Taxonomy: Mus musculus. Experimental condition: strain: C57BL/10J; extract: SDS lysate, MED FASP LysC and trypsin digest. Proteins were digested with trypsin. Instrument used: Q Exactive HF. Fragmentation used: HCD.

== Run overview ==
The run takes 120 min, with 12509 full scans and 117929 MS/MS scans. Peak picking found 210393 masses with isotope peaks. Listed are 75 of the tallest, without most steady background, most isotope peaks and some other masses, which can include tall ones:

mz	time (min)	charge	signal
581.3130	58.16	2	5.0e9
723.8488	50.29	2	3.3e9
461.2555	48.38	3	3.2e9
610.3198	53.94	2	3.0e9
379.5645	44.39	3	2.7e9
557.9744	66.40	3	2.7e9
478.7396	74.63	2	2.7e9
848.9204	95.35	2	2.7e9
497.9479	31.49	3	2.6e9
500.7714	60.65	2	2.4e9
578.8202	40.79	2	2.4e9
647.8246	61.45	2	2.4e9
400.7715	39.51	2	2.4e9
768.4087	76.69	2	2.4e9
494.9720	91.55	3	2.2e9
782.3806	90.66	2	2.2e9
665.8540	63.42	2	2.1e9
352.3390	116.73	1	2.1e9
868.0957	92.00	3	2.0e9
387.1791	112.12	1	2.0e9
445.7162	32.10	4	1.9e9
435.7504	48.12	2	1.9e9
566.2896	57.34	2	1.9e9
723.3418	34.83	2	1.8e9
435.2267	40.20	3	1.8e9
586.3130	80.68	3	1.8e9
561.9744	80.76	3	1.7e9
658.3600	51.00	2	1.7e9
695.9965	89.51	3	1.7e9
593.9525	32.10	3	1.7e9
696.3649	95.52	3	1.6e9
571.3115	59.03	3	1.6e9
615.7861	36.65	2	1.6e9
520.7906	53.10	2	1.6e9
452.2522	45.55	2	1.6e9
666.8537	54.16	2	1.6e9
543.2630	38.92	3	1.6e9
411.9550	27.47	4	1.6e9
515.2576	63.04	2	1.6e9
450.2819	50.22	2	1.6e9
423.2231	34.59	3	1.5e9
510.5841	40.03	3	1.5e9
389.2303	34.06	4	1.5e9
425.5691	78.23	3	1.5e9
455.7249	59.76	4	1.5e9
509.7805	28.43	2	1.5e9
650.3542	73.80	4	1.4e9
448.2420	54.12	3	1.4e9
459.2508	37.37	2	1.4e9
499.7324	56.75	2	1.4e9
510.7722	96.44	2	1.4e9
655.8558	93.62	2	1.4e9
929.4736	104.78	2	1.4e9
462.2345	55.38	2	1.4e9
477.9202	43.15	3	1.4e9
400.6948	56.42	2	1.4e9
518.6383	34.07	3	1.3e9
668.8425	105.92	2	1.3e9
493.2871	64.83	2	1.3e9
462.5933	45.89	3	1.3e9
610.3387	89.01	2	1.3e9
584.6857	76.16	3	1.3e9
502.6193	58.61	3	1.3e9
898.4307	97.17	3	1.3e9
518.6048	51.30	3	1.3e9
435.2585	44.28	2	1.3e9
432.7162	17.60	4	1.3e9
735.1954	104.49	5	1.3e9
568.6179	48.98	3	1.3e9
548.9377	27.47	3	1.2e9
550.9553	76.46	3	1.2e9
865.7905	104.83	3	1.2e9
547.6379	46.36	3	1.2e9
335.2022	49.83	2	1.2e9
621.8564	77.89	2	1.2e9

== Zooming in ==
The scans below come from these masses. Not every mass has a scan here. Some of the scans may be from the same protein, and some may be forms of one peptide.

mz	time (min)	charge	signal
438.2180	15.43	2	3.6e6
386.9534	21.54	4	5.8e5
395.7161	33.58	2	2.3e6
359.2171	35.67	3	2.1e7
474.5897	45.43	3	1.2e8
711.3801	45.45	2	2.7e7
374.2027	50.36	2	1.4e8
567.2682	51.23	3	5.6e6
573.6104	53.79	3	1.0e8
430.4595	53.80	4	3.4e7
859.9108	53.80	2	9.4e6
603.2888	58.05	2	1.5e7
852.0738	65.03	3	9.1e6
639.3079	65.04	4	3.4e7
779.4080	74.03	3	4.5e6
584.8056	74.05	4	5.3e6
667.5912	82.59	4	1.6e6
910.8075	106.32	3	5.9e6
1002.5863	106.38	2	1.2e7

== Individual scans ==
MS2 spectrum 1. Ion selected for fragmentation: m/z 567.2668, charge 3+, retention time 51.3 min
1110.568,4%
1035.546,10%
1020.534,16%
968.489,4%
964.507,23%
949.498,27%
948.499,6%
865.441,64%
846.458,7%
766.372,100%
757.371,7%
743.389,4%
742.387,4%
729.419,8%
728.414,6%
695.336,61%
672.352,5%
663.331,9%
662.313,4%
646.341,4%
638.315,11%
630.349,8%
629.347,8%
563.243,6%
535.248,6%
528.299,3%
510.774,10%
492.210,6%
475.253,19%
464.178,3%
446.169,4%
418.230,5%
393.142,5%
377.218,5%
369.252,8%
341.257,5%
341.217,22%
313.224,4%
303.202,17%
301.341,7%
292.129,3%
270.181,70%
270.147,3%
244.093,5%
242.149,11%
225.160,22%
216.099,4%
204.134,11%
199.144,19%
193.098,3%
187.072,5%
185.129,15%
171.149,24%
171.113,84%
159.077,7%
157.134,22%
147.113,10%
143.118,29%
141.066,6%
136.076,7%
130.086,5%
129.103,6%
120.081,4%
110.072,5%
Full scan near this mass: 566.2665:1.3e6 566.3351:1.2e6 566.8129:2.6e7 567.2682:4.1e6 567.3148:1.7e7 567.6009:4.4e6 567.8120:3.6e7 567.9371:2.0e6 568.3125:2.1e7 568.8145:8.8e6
Fragment annotation:
| m/z | ion |
|---|---|
| 120.081 | immonium F |
| 129.103 | y1-H2O |
| 130.086 | y1-NH3 |
| 147.113 | y1 |
| 159.077 | a2 |
| 187.072 | b2 |
| 216.099 | a3 |
| 244.093 | b3 |
| 663.331 | y12^2 |
| 757.371 | y14^2 |
| 968.489 | y8 |
| 1110.568 | y10 |
ID: GEGMSQAATICRSNFK - very likely, 90%
Protein: Fumarylacetoacetase (Fah, P35505)

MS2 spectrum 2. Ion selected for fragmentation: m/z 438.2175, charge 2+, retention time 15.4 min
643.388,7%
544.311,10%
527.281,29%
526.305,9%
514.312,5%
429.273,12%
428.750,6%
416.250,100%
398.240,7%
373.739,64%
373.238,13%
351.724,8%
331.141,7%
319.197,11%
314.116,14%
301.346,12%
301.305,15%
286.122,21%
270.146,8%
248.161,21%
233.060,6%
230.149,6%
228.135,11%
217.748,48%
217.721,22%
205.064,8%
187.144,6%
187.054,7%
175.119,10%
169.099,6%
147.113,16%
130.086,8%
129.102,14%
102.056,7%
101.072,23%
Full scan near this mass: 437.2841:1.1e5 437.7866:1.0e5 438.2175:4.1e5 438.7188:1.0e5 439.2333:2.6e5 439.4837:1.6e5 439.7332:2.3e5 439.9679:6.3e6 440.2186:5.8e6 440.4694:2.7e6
Fragment annotation:
| m/z | ion |
|---|---|
| 101.072 | immonium Q |
| 102.056 | a1 |
| 129.102 | y1-H2O |
| 130.086 | y1-NH3 |
| 147.113 | y1 |
| 169.099 | int(PA) |
| 205.064 | a2 |
| 228.135 | int(VQ) |
| 230.149 | y2-H2O |
| 233.060 | b2 |
| 248.161 | y2 |
| 270.146 | int(PAT) |
| 314.116 | b3-H2O |
| 319.197 | y3 |
| 398.240 | y4-H2O |
| 416.250 | y4 |
| 526.305 | y5-H2O |
| 527.281 | y5-NH3 |
| 544.311 | y5 |
ID: ECVQPATK - near certain, 99%
Protein: Sarcoplasmic/endoplasmic reticulum calcium ATPase 2 (Atp2a2, O55143)

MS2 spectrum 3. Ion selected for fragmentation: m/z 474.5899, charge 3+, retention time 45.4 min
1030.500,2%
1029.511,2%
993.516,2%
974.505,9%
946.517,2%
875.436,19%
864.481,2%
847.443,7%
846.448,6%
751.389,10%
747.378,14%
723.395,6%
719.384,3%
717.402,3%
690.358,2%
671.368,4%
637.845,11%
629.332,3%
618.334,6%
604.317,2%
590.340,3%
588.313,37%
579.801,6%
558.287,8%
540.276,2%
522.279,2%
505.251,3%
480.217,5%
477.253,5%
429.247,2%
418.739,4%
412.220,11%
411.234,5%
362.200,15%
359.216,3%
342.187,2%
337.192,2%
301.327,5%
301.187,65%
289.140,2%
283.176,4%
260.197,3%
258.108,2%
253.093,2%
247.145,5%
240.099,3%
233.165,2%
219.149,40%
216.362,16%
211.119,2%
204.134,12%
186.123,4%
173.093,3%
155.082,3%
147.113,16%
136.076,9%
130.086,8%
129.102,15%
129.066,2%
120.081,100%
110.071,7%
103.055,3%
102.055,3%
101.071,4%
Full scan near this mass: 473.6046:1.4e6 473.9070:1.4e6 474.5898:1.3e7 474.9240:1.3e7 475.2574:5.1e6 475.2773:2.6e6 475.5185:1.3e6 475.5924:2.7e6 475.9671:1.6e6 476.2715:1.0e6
Fragment annotation:
| m/z | ion |
|---|---|
| 101.071 | immonium Q |
| 102.055 | immonium E |
| 120.081 | immonium F |
| 129.102 | y1-H2O |
| 130.086 | y1-NH3 |
| 136.076 | immonium Y |
| 147.113 | y1 |
| 155.082 | int(PG) |
| 186.123 | y2-H2O |
| 204.134 | y2 |
| 219.149 | a2 |
| 240.099 | int(EQ-H2O) |
| 247.145 | b2 |
| 258.108 | int(EQ) |
| 283.176 | y3-H2O |
| 301.187 | y3 |
| 342.187 | int(ARN) |
| 411.234 | y4-H2O |
| 412.220 | y4-NH3 |
| 429.247 | y4 |
| 505.251 | int(ARNY) |
| 540.276 | y5-H2O |
| 558.287 | y5 |
| 579.801 | y10-NH3^2 |
| 588.313 | y10^2 |
| 637.845 | y11^2 |
| 671.368 | y6 |
| 723.395 | a6 |
| 751.389 | b6 |
| 847.443 | b7-NH3 |
| 864.481 | b7 |
| 993.516 | b8 |
ID: FVARNYLEQPGK - near certain, 99%
Protein: Sarcoplasmic/endoplasmic reticulum calcium ATPase 2 (Atp2a2, O55143)

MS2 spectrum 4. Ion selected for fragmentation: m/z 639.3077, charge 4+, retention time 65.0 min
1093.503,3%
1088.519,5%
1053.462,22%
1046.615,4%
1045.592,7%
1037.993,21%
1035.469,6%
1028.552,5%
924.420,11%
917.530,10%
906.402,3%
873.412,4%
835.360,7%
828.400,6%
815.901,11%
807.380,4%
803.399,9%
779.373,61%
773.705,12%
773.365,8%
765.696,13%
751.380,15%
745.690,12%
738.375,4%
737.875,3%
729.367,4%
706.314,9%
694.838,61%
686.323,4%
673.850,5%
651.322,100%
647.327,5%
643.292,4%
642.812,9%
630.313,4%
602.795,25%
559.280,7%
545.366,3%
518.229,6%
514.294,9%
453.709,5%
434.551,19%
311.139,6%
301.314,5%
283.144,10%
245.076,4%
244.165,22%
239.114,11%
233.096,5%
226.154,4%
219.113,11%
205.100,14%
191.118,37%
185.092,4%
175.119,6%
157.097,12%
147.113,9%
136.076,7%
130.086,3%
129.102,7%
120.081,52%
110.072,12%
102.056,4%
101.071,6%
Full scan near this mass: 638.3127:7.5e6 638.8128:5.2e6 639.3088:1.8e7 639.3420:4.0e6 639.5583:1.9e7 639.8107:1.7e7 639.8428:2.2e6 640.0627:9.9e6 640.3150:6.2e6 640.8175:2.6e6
Fragment annotation:
| m/z | ion |
|---|---|
| 101.071 | immonium Q |
| 102.056 | immonium E |
| 120.081 | immonium F |
| 157.097 | int(SP-CO) |
| 175.119 | y1 |
| 185.092 | int(SP) |
| 191.118 | a2 |
| 219.113 | b2 |
| 245.076 | int(DE) |
| 434.551 | y12^3 |
| 453.709 | b8-H2O^2 |
| 518.229 | b9-H2O^2 |
| 559.280 | y10^2 |
| 602.795 | y11^2 |
| 642.812 | y12-NH3^2 |
| 647.327 | y6 |
| 651.322 | y12^2 |
| 686.323 | y13-NH3^2 |
| 694.838 | y13^2 |
| 745.690 | y20^3 |
| 751.380 | y14^2 |
| 779.373 | y21^3 |
| 807.380 | y15-NH3^2 |
| 815.901 | y15^2 |
| 828.400 | y22^3 |
| 873.412 | y16^2 |
| 906.402 | b8-H2O |
| 924.420 | b8 |
| 1053.462 | b9 |
ID: AFTGREFDELSPSAQRDACLNAR - near certain, 99%
Protein: Sarcoplasmic/endoplasmic reticulum calcium ATPase 2 (Atp2a2, O55143)

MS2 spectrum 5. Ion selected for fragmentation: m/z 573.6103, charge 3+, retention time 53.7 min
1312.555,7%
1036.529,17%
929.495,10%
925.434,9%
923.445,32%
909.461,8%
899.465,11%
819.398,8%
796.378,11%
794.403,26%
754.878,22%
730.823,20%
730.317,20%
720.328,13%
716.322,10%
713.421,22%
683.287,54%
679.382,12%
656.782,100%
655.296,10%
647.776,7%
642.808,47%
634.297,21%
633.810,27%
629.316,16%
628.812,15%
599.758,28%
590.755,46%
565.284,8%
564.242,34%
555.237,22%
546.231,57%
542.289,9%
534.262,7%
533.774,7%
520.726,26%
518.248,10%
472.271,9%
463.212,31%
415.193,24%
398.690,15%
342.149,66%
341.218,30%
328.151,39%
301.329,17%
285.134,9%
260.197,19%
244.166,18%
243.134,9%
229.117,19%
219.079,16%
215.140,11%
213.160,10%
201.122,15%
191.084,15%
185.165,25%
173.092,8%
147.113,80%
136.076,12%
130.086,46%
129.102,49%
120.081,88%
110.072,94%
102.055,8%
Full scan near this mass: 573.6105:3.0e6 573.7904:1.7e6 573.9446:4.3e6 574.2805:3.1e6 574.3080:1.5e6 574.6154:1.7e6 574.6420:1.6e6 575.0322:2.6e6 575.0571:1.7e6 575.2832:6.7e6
Fragment annotation:
| m/z | ion |
|---|---|
| 102.055 | immonium E |
| 110.072 | immonium H |
| 120.081 | immonium F |
| 129.102 | y1-H2O |
| 130.086 | y1-NH3 |
| 147.113 | y1 |
| 215.140 | int(LE-CO) |
| 243.134 | int(LE) |
| 260.197 | y2 |
| 342.149 | b5^2 |
| 398.690 | b6^2 |
| 415.193 | b3 |
| 463.212 | b7^2 |
| 520.726 | b8^2 |
| 546.231 | b4 |
| 555.237 | b9-H2O^2 |
| 564.242 | b9^2 |
| 590.755 | b10-H2O^2 |
| 599.758 | b10^2 |
| 647.776 | b11-H2O^2 |
| 655.296 | a5 |
| 656.782 | b11^2 |
| 679.382 | y6 |
| 683.287 | b5 |
| 730.317 | b12^2 |
| 730.823 | b12^2 M+1 |
| 794.403 | y7 |
| 796.378 | b6 |
| 923.445 | y8 |
| 1036.529 | y9 |
| 1312.555 | b11 |
ID: REEMHLEDSANFIK - near certain, 99%
Protein: Sarcoplasmic/endoplasmic reticulum calcium ATPase 2 (Atp2a2, O55143)

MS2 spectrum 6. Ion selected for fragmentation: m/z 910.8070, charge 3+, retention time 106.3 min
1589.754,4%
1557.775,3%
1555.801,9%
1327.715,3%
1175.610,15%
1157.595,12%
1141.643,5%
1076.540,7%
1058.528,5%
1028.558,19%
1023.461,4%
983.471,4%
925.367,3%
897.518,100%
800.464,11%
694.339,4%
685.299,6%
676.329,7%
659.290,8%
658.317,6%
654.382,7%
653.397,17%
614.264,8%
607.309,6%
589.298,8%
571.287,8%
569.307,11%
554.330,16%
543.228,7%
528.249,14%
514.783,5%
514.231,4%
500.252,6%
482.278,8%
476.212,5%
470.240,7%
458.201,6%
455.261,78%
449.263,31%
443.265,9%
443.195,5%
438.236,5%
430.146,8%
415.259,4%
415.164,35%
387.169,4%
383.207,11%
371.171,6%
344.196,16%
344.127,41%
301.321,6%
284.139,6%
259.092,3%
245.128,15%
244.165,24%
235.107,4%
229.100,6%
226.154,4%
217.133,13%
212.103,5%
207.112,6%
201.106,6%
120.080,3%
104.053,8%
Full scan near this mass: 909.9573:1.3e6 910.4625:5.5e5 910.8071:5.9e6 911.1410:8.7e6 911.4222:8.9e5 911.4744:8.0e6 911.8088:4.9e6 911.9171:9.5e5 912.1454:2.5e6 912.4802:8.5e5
Fragment annotation:
| m/z | ion |
|---|---|
| 104.053 | immonium M |
| 120.080 | immonium F |
| 201.106 | int(PM-CO) |
| 207.112 | a2 |
| 212.103 | int(PN) |
| 217.133 | int(PF-CO) |
| 226.154 | y2-H2O |
| 229.100 | int(PM) |
| 235.107 | b2 |
| 244.165 | y2 |
| 245.128 | int(PF) |
| 284.139 | int(PW) |
| 344.127 | int(PMD) |
| 344.196 | int(PFV) |
| 371.171 | int(SPW) |
| 383.207 | int(PWV) |
| 415.164 | int(PMDA) |
| 438.236 | y4-NH3 |
| 443.195 | int(VPMD) |
| 443.265 | int(PFVV) |
| 449.263 | y8^2 |
| 455.261 | y4 |
| 470.240 | int(SPWV) |
| 476.212 | b5-H2O |
| 482.278 | int(PWVV) |
| 514.783 | y9^2 |
| 528.249 | int(PMDAL) |
| 554.330 | y5 |
| 589.298 | b6-H2O |
| 607.309 | b6 |
| 653.397 | y6 |
| 659.290 | int(PMDALM) |
| 676.329 | b7-H2O |
| 694.339 | b7 |
| 800.464 | y7 |
| 897.518 | y8 |
| 1028.558 | y9 |
| 1058.528 | b10-H2O |
| 1076.540 | b10 |
| 1141.643 | y10 |
| 1157.595 | b11-H2O |
| 1175.610 | b11 |
| 1327.715 | y12 |
| 1555.801 | y14 |
| 1589.754 | b15 |
ID: SFGTTISPWVVPMDALMPFVVPNPK - near certain, 99%
Protein: Fumarylacetoacetase (Fah, P35505)

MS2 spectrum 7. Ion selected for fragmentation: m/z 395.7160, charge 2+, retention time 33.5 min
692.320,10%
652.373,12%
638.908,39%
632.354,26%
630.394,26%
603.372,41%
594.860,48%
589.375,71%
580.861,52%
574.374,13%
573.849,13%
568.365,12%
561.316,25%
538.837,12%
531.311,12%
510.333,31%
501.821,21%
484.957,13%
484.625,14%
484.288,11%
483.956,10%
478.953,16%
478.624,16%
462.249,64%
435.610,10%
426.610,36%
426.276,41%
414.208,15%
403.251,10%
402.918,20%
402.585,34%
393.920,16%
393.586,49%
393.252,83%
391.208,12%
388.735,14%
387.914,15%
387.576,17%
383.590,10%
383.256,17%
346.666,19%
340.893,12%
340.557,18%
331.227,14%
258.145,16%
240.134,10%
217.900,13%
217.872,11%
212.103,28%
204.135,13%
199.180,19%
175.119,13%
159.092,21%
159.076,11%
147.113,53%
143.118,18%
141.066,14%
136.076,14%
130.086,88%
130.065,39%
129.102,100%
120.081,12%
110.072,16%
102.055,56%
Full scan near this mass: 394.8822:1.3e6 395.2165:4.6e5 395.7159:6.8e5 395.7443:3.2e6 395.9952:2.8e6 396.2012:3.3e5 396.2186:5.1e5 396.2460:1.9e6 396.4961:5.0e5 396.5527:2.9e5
Fragment annotation:
| m/z | ion |
|---|---|
| 141.066 | b2-H2O |
| 159.076 | b2 |
| 175.119 | y1 |
| 212.103 | b3-H2O |
| 391.208 | y3 |
| 462.249 | y4 |
| 561.316 | y5 |
| 632.354 | y6 |
ID: GTAVAICR - very likely, 90%
Protein: Sarcoplasmic/endoplasmic reticulum calcium ATPase 2 (Atp2a2, O55143) (or a close relative)

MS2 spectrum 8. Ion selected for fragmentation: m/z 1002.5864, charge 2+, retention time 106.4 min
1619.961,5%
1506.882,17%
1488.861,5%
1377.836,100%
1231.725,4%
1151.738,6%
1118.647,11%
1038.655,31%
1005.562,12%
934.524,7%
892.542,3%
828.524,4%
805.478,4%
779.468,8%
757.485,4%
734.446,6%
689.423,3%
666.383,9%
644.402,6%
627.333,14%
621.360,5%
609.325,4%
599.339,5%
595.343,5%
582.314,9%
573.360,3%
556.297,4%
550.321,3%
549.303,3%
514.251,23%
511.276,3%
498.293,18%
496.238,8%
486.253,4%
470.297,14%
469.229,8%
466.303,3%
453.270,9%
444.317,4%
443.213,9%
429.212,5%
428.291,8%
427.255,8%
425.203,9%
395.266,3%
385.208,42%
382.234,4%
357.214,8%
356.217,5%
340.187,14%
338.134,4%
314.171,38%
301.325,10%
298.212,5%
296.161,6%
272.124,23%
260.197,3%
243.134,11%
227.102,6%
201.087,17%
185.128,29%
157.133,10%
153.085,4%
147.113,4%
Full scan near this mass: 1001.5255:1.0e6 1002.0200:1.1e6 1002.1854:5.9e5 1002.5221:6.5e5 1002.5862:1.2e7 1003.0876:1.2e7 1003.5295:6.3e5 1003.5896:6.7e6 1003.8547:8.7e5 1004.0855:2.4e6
Fragment annotation:
| m/z | ion |
|---|---|
| 147.113 | y1 |
| 157.133 | a2 |
| 185.128 | b2 |
| 201.087 | int(AE) |
| 227.102 | int(EP) |
| 243.134 | int(LE) |
| 260.197 | y2 |
| 272.124 | int(AEA) |
| 296.161 | b3-H2O |
| 298.212 | int(LAL) |
| 314.171 | b3 |
| 340.187 | int(LEP) |
| 357.214 | a4 |
| 385.208 | b4 |
| 395.266 | int(LPLA) |
| 427.255 | int(EAIL) |
| 443.213 | int(EALE) |
| 444.317 | y4 |
| 453.270 | int(ELPL) |
| 466.303 | int(PLALA) |
| 469.229 | int(LEPE) |
| 470.297 | a5 |
| 498.293 | b5 |
| 550.321 | int(PELPL) |
| 573.360 | y5 |
| 595.343 | int(PLALAE) |
| 599.339 | a6 |
| 609.325 | b6-H2O |
| 621.360 | int(PELPLA) |
| 627.333 | b6 |
| 644.402 | y6 |
| 689.423 | y13^2 |
| 757.485 | y7 |
| 828.524 | y8 |
| 1038.655 | y10 |
| 1151.738 | y11 |
| 1377.836 | y13 |
| 1488.861 | y14-H2O |
| 1506.882 | y14 |
| 1619.961 | y15 |
ID: LAEALEPELPLALAEAILK - near certain, 99%
Protein: Protein adenylyltransferase SelO, mitochondrial (Selenoo, Q9DBC0)

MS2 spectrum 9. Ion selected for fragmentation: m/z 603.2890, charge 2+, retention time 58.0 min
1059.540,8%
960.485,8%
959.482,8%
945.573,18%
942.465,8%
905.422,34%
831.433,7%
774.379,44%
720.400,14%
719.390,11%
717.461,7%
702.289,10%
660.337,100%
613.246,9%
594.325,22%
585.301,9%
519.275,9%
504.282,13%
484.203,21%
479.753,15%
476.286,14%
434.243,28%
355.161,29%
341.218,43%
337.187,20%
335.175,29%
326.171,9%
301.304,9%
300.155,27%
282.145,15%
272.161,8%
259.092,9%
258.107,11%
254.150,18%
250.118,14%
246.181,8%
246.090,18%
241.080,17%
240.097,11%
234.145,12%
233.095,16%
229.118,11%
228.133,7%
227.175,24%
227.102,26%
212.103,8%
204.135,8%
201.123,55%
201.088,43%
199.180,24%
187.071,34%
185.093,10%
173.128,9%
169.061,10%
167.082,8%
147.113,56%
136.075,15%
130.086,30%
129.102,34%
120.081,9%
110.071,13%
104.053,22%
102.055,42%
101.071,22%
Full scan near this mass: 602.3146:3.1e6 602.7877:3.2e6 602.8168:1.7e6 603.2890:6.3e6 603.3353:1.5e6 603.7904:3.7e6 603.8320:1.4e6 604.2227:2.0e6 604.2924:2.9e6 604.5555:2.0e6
Fragment annotation:
| m/z | ion |
|---|---|
| 101.071 | immonium Q |
| 102.055 | immonium E |
| 136.075 | immonium Y |
| 199.180 | a2 |
| 201.088 | y2-H2O |
| 227.175 | b2 |
| 341.218 | b3 |
| 476.286 | a4 |
| 504.282 | b4 |
| 702.289 | y6 |
ID: ILNYPEQEEA - likely, 70%
Protein: E3 ubiquitin-protein ligase MARCHF5 (Marchf5, Q3KNM2), if the peptide is right

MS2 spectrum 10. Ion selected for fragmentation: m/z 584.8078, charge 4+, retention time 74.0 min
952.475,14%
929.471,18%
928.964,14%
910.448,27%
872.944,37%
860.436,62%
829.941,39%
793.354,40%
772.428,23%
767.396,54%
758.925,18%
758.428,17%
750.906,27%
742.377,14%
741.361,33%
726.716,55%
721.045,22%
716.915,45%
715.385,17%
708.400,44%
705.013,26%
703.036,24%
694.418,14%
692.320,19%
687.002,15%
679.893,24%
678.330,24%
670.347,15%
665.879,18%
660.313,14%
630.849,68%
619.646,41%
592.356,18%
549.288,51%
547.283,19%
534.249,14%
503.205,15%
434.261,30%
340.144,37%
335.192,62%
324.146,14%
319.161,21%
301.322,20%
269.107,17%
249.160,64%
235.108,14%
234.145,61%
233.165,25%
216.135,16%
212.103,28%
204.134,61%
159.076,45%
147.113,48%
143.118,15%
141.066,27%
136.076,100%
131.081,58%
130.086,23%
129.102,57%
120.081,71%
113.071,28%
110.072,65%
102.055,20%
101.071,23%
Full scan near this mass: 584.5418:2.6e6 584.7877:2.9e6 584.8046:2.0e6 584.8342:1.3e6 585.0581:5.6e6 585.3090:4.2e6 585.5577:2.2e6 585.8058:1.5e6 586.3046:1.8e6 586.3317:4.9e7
Fragment annotation:
| m/z | ion |
|---|---|
| 101.071 | immonium Q |
| 102.055 | immonium E |
| 120.081 | immonium F |
| 129.102 | y1-H2O |
| 130.086 | y1-NH3 |
| 131.081 | a2 |
| 141.066 | b2-H2O |
| 147.113 | y1 |
| 159.076 | b2 |
| 212.103 | b3-H2O |
| 216.135 | y2-H2O |
| 234.145 | y2 |
| 335.192 | y3 |
| 434.261 | y4 |
| 549.288 | y5 |
| 660.313 | y6-H2O |
| 678.330 | y6 |
| 679.893 | b13^2 |
| 703.036 | y19^3 |
| 708.400 | b14^2 |
| 726.716 | y20^3 |
| 793.354 | y7 |
| 829.941 | b16^2 |
ID: GTAVAICRRIGIFGQDEDVTSK - near certain, 99%
Protein: Sarcoplasmic/endoplasmic reticulum calcium ATPase 2 (Atp2a2, O55143)

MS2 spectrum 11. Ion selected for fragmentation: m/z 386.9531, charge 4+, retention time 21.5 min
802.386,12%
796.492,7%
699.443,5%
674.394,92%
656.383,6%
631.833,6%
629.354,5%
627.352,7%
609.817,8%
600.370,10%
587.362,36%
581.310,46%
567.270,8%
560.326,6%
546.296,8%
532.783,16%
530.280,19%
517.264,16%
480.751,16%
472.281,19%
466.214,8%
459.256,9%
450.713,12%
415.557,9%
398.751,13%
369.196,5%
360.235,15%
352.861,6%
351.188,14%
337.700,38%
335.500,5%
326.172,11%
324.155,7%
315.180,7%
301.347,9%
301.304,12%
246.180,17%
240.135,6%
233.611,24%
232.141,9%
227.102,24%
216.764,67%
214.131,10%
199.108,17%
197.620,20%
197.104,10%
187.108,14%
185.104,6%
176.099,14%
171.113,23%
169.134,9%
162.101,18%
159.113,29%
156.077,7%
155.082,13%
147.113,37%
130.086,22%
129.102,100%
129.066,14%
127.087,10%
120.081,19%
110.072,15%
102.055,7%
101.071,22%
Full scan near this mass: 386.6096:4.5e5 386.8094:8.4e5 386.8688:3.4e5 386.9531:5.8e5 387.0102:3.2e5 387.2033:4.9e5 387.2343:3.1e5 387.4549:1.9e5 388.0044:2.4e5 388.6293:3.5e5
Fragment annotation:
| m/z | ion |
|---|---|
| 101.071 | a2 |
| 120.081 | immonium F |
| 129.066 | b2 |
| 129.102 | y1-H2O |
| 130.086 | y1-NH3 |
| 147.113 | y1 |
| 360.235 | y3 |
| 532.783 | y9^2 |
| 546.296 | y5 |
| 581.310 | y10^2 |
| 631.833 | y11^2 |
ID: GAGPTPFSRQADGRK - near certain, 99%
Protein: Protein adenylyltransferase SelO, mitochondrial (Selenoo, Q9DBC0)

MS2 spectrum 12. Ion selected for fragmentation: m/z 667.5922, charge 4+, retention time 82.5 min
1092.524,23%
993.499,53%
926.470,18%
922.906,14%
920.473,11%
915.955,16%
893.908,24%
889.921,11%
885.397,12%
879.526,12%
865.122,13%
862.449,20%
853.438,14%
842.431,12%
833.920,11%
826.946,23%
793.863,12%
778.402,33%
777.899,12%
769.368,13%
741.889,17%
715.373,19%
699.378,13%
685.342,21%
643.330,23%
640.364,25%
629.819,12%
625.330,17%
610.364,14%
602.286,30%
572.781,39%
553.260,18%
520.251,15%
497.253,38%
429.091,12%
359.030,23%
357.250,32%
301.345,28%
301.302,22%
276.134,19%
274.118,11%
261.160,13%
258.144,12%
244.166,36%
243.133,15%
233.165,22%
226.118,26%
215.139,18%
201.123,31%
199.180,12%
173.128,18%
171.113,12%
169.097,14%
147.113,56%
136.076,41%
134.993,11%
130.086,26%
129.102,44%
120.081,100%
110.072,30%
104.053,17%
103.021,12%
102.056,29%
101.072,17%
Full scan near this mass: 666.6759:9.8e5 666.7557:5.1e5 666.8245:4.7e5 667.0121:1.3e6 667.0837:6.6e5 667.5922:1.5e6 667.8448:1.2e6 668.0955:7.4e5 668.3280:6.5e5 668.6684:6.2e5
Fragment annotation:
| m/z | ion |
|---|---|
| 101.072 | a1 |
| 102.056 | immonium E |
| 120.081 | immonium F |
| 129.102 | y1-H2O |
| 130.086 | y1-NH3 |
| 136.076 | immonium Y |
| 147.113 | y1 |
| 244.166 | y2 |
| 553.260 | b16^3 |
| 572.781 | b11^2 |
| 685.342 | b13^2 |
| 793.863 | b15^2 |
| 853.438 | b8-H2O |
| 879.526 | y7 |
| 885.397 | b17-NH3^2 |
| 893.908 | b17^2 |
ID: QRGNSTARVACPQCNAEYLIVFPK at M+2 - very likely, 90%
Protein: E3 ubiquitin-protein ligase MARCHF5 (Marchf5, Q3KNM2)

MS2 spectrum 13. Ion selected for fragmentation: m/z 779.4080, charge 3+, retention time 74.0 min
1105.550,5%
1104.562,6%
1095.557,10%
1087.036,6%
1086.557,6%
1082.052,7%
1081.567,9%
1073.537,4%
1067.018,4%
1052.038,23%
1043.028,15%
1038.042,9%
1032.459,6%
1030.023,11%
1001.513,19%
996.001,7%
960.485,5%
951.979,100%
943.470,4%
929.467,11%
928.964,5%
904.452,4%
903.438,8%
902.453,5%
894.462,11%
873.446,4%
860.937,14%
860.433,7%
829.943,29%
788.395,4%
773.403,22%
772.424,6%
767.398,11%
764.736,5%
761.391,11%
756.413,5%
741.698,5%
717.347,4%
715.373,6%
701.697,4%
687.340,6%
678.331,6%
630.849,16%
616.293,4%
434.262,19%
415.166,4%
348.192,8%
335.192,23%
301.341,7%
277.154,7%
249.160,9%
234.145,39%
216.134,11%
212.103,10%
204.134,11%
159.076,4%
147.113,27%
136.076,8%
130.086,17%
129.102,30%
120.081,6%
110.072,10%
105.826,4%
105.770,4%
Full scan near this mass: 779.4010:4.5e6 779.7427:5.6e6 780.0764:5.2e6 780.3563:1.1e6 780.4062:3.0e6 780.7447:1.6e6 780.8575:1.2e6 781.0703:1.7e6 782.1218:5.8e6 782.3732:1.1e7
The same neutral mass as scan 10, in a different charge state and at about the same time. Shared peaks include that scan's b2, b16^2, y1, y2, y3, y4 and y6.
Fragment annotation:
| m/z | ion |
|---|---|
| 120.081 | immonium F |
| 129.102 | y1-H2O |
| 130.086 | y1-NH3 |
| 147.113 | y1 |
| 159.076 | b2 |
| 212.103 | b3-H2O |
| 216.134 | y2-H2O |
| 234.145 | y2 |
| 335.192 | y3 |
| 434.262 | y4 |
| 678.331 | y6 |
| 773.403 | prec-H2O^3 |
| 829.943 | b16^2 |
| 894.462 | b17^2 |
| 943.470 | b18-NH3^2 |
| 951.979 | b18^2 |
| 960.485 | y17-NH3^2 |
| 996.001 | y18-NH3^2 |
| 1001.513 | b19^2 |
| 1043.028 | b20-H2O^2 |
| 1052.038 | b20^2 |
| 1086.557 | b21-H2O^2 |
| 1087.036 | b21-NH3^2 |
| 1095.557 | b21^2 |
ID: GTAVAICRRIGIFGQDEDVTSK - very likely, 90%
Protein: Sarcoplasmic/endoplasmic reticulum calcium ATPase 2 (Atp2a2, O55143)

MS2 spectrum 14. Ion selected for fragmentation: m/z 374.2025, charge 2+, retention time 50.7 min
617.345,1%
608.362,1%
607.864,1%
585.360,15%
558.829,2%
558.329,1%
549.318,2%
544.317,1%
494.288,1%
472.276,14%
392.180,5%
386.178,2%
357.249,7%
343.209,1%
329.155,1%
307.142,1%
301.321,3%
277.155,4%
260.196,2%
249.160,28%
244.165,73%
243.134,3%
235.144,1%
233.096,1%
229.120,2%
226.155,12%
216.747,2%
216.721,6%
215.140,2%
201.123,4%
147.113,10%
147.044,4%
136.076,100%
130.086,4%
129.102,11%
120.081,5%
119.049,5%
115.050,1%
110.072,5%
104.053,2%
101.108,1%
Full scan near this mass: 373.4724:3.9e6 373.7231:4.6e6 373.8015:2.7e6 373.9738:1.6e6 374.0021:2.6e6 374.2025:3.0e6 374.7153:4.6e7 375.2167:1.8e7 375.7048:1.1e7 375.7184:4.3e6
Fragment annotation: no assignments
ID: no peptide assigned

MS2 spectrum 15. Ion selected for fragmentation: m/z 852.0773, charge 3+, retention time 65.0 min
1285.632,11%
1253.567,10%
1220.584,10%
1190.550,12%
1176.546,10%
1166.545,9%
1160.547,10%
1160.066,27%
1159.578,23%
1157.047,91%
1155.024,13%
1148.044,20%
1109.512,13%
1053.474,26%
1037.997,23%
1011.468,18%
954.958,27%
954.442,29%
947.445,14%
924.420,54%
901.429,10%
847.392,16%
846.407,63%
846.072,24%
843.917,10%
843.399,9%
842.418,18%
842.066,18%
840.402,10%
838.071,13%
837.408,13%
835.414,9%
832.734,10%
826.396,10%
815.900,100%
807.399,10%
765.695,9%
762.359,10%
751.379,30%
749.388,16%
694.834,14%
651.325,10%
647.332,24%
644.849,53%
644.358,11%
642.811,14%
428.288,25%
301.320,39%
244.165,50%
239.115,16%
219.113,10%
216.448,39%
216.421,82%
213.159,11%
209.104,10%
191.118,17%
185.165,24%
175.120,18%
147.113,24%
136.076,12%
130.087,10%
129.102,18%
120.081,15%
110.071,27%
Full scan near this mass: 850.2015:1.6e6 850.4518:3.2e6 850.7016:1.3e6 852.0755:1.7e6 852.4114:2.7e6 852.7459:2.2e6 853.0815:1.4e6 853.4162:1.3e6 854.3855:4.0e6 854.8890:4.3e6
The same neutral mass as scan 4, in a different charge state and at about the same time. Recurring here: scan 4's b8, b9, y1, y6, y12^2, y13^2, y14^2 and y15^2.
Fragment annotation:
| m/z | ion |
|---|---|
| 120.081 | immonium F |
| 175.120 | y1 |
| 191.118 | a2 |
| 219.113 | b2 |
| 642.811 | y12-NH3^2 |
| 647.332 | y6 |
| 651.325 | y12^2 |
| 694.834 | y13^2 |
| 751.379 | y14^2 |
| 762.359 | y7 |
| 807.399 | y15-NH3^2 |
| 815.900 | y15^2 |
| 846.072 | prec-H2O^3 |
| 846.407 | prec-NH3^3 |
| 901.429 | y8-NH3 |
| 924.420 | b8 |
| 954.442 | b17^2 |
| 1011.468 | y18^2 |
| 1053.474 | b9 |
| 1109.512 | y20-NH3^2 |
| 1155.024 | b21^2 |
| 1160.066 | y21-NH3^2 |
| 1166.545 | b10 |
| 1190.550 | b22^2 |
| 1253.567 | b11 |
ID: AFTGREFDELSPSAQRDACLNAR - very likely, 90%
Protein: Sarcoplasmic/endoplasmic reticulum calcium ATPase 2 (Atp2a2, O55143)

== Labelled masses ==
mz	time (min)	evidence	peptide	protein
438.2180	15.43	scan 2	ECVQPATK	Atp2a2
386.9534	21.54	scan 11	GAGPTPFSRQADGRK	Selenoo
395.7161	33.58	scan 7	GTAVAICR	Atp2a2 (or a close relative)
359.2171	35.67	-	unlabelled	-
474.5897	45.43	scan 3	FVARNYLEQPGK	Atp2a2
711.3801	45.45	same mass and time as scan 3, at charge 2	FVARNYLEQPGK	Atp2a2
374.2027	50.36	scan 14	unlabelled	-
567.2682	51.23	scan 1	GEGMSQAATICRSNFK	Fah
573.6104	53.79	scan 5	REEMHLEDSANFIK	Atp2a2
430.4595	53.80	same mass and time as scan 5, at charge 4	REEMHLEDSANFIK	Atp2a2
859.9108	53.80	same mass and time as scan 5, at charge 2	REEMHLEDSANFIK	Atp2a2
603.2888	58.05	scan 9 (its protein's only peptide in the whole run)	ILNYPEQEEA (uncertain)	Marchf5, if the peptide is right (rests on one peptide)
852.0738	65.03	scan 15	AFTGREFDELSPSAQRDACLNAR	Atp2a2
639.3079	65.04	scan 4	AFTGREFDELSPSAQRDACLNAR	Atp2a2
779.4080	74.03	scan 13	GTAVAICRRIGIFGQDEDVTSK	Atp2a2
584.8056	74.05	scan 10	GTAVAICRRIGIFGQDEDVTSK	Atp2a2
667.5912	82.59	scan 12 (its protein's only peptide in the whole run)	QRGNSTARVACPQCNAEYLIVFPK at M+2	Marchf5 (rests on one peptide)
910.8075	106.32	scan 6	SFGTTISPWVVPMDALMPFVVPNPK	Fah
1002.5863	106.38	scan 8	LAEALEPELPLALAEAILK	Selenoo

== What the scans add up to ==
- Scans 1 and 6: 2 peptides of Fumarylacetoacetase (Fah, P35505). These scans cover residues 254-278 and 305-320 of its 419 residues.
- Scans 2, 3, 4, 5, 7, 10, 13 and 15: 6 peptides of Sarcoplasmic/endoplasmic reticulum calcium ATPase 2 (Atp2a2, O55143). These scans cover residues 572-585, 629-673 and 985-1004 of its 1044 residues. 1 of the peptides could also come from a close relative.
- Scans 8 and 11: 2 peptides of Protein adenylyltransferase SelO, mitochondrial (Selenoo, Q9DBC0). These scans cover residues 178-192 and 392-410 of its 667 residues.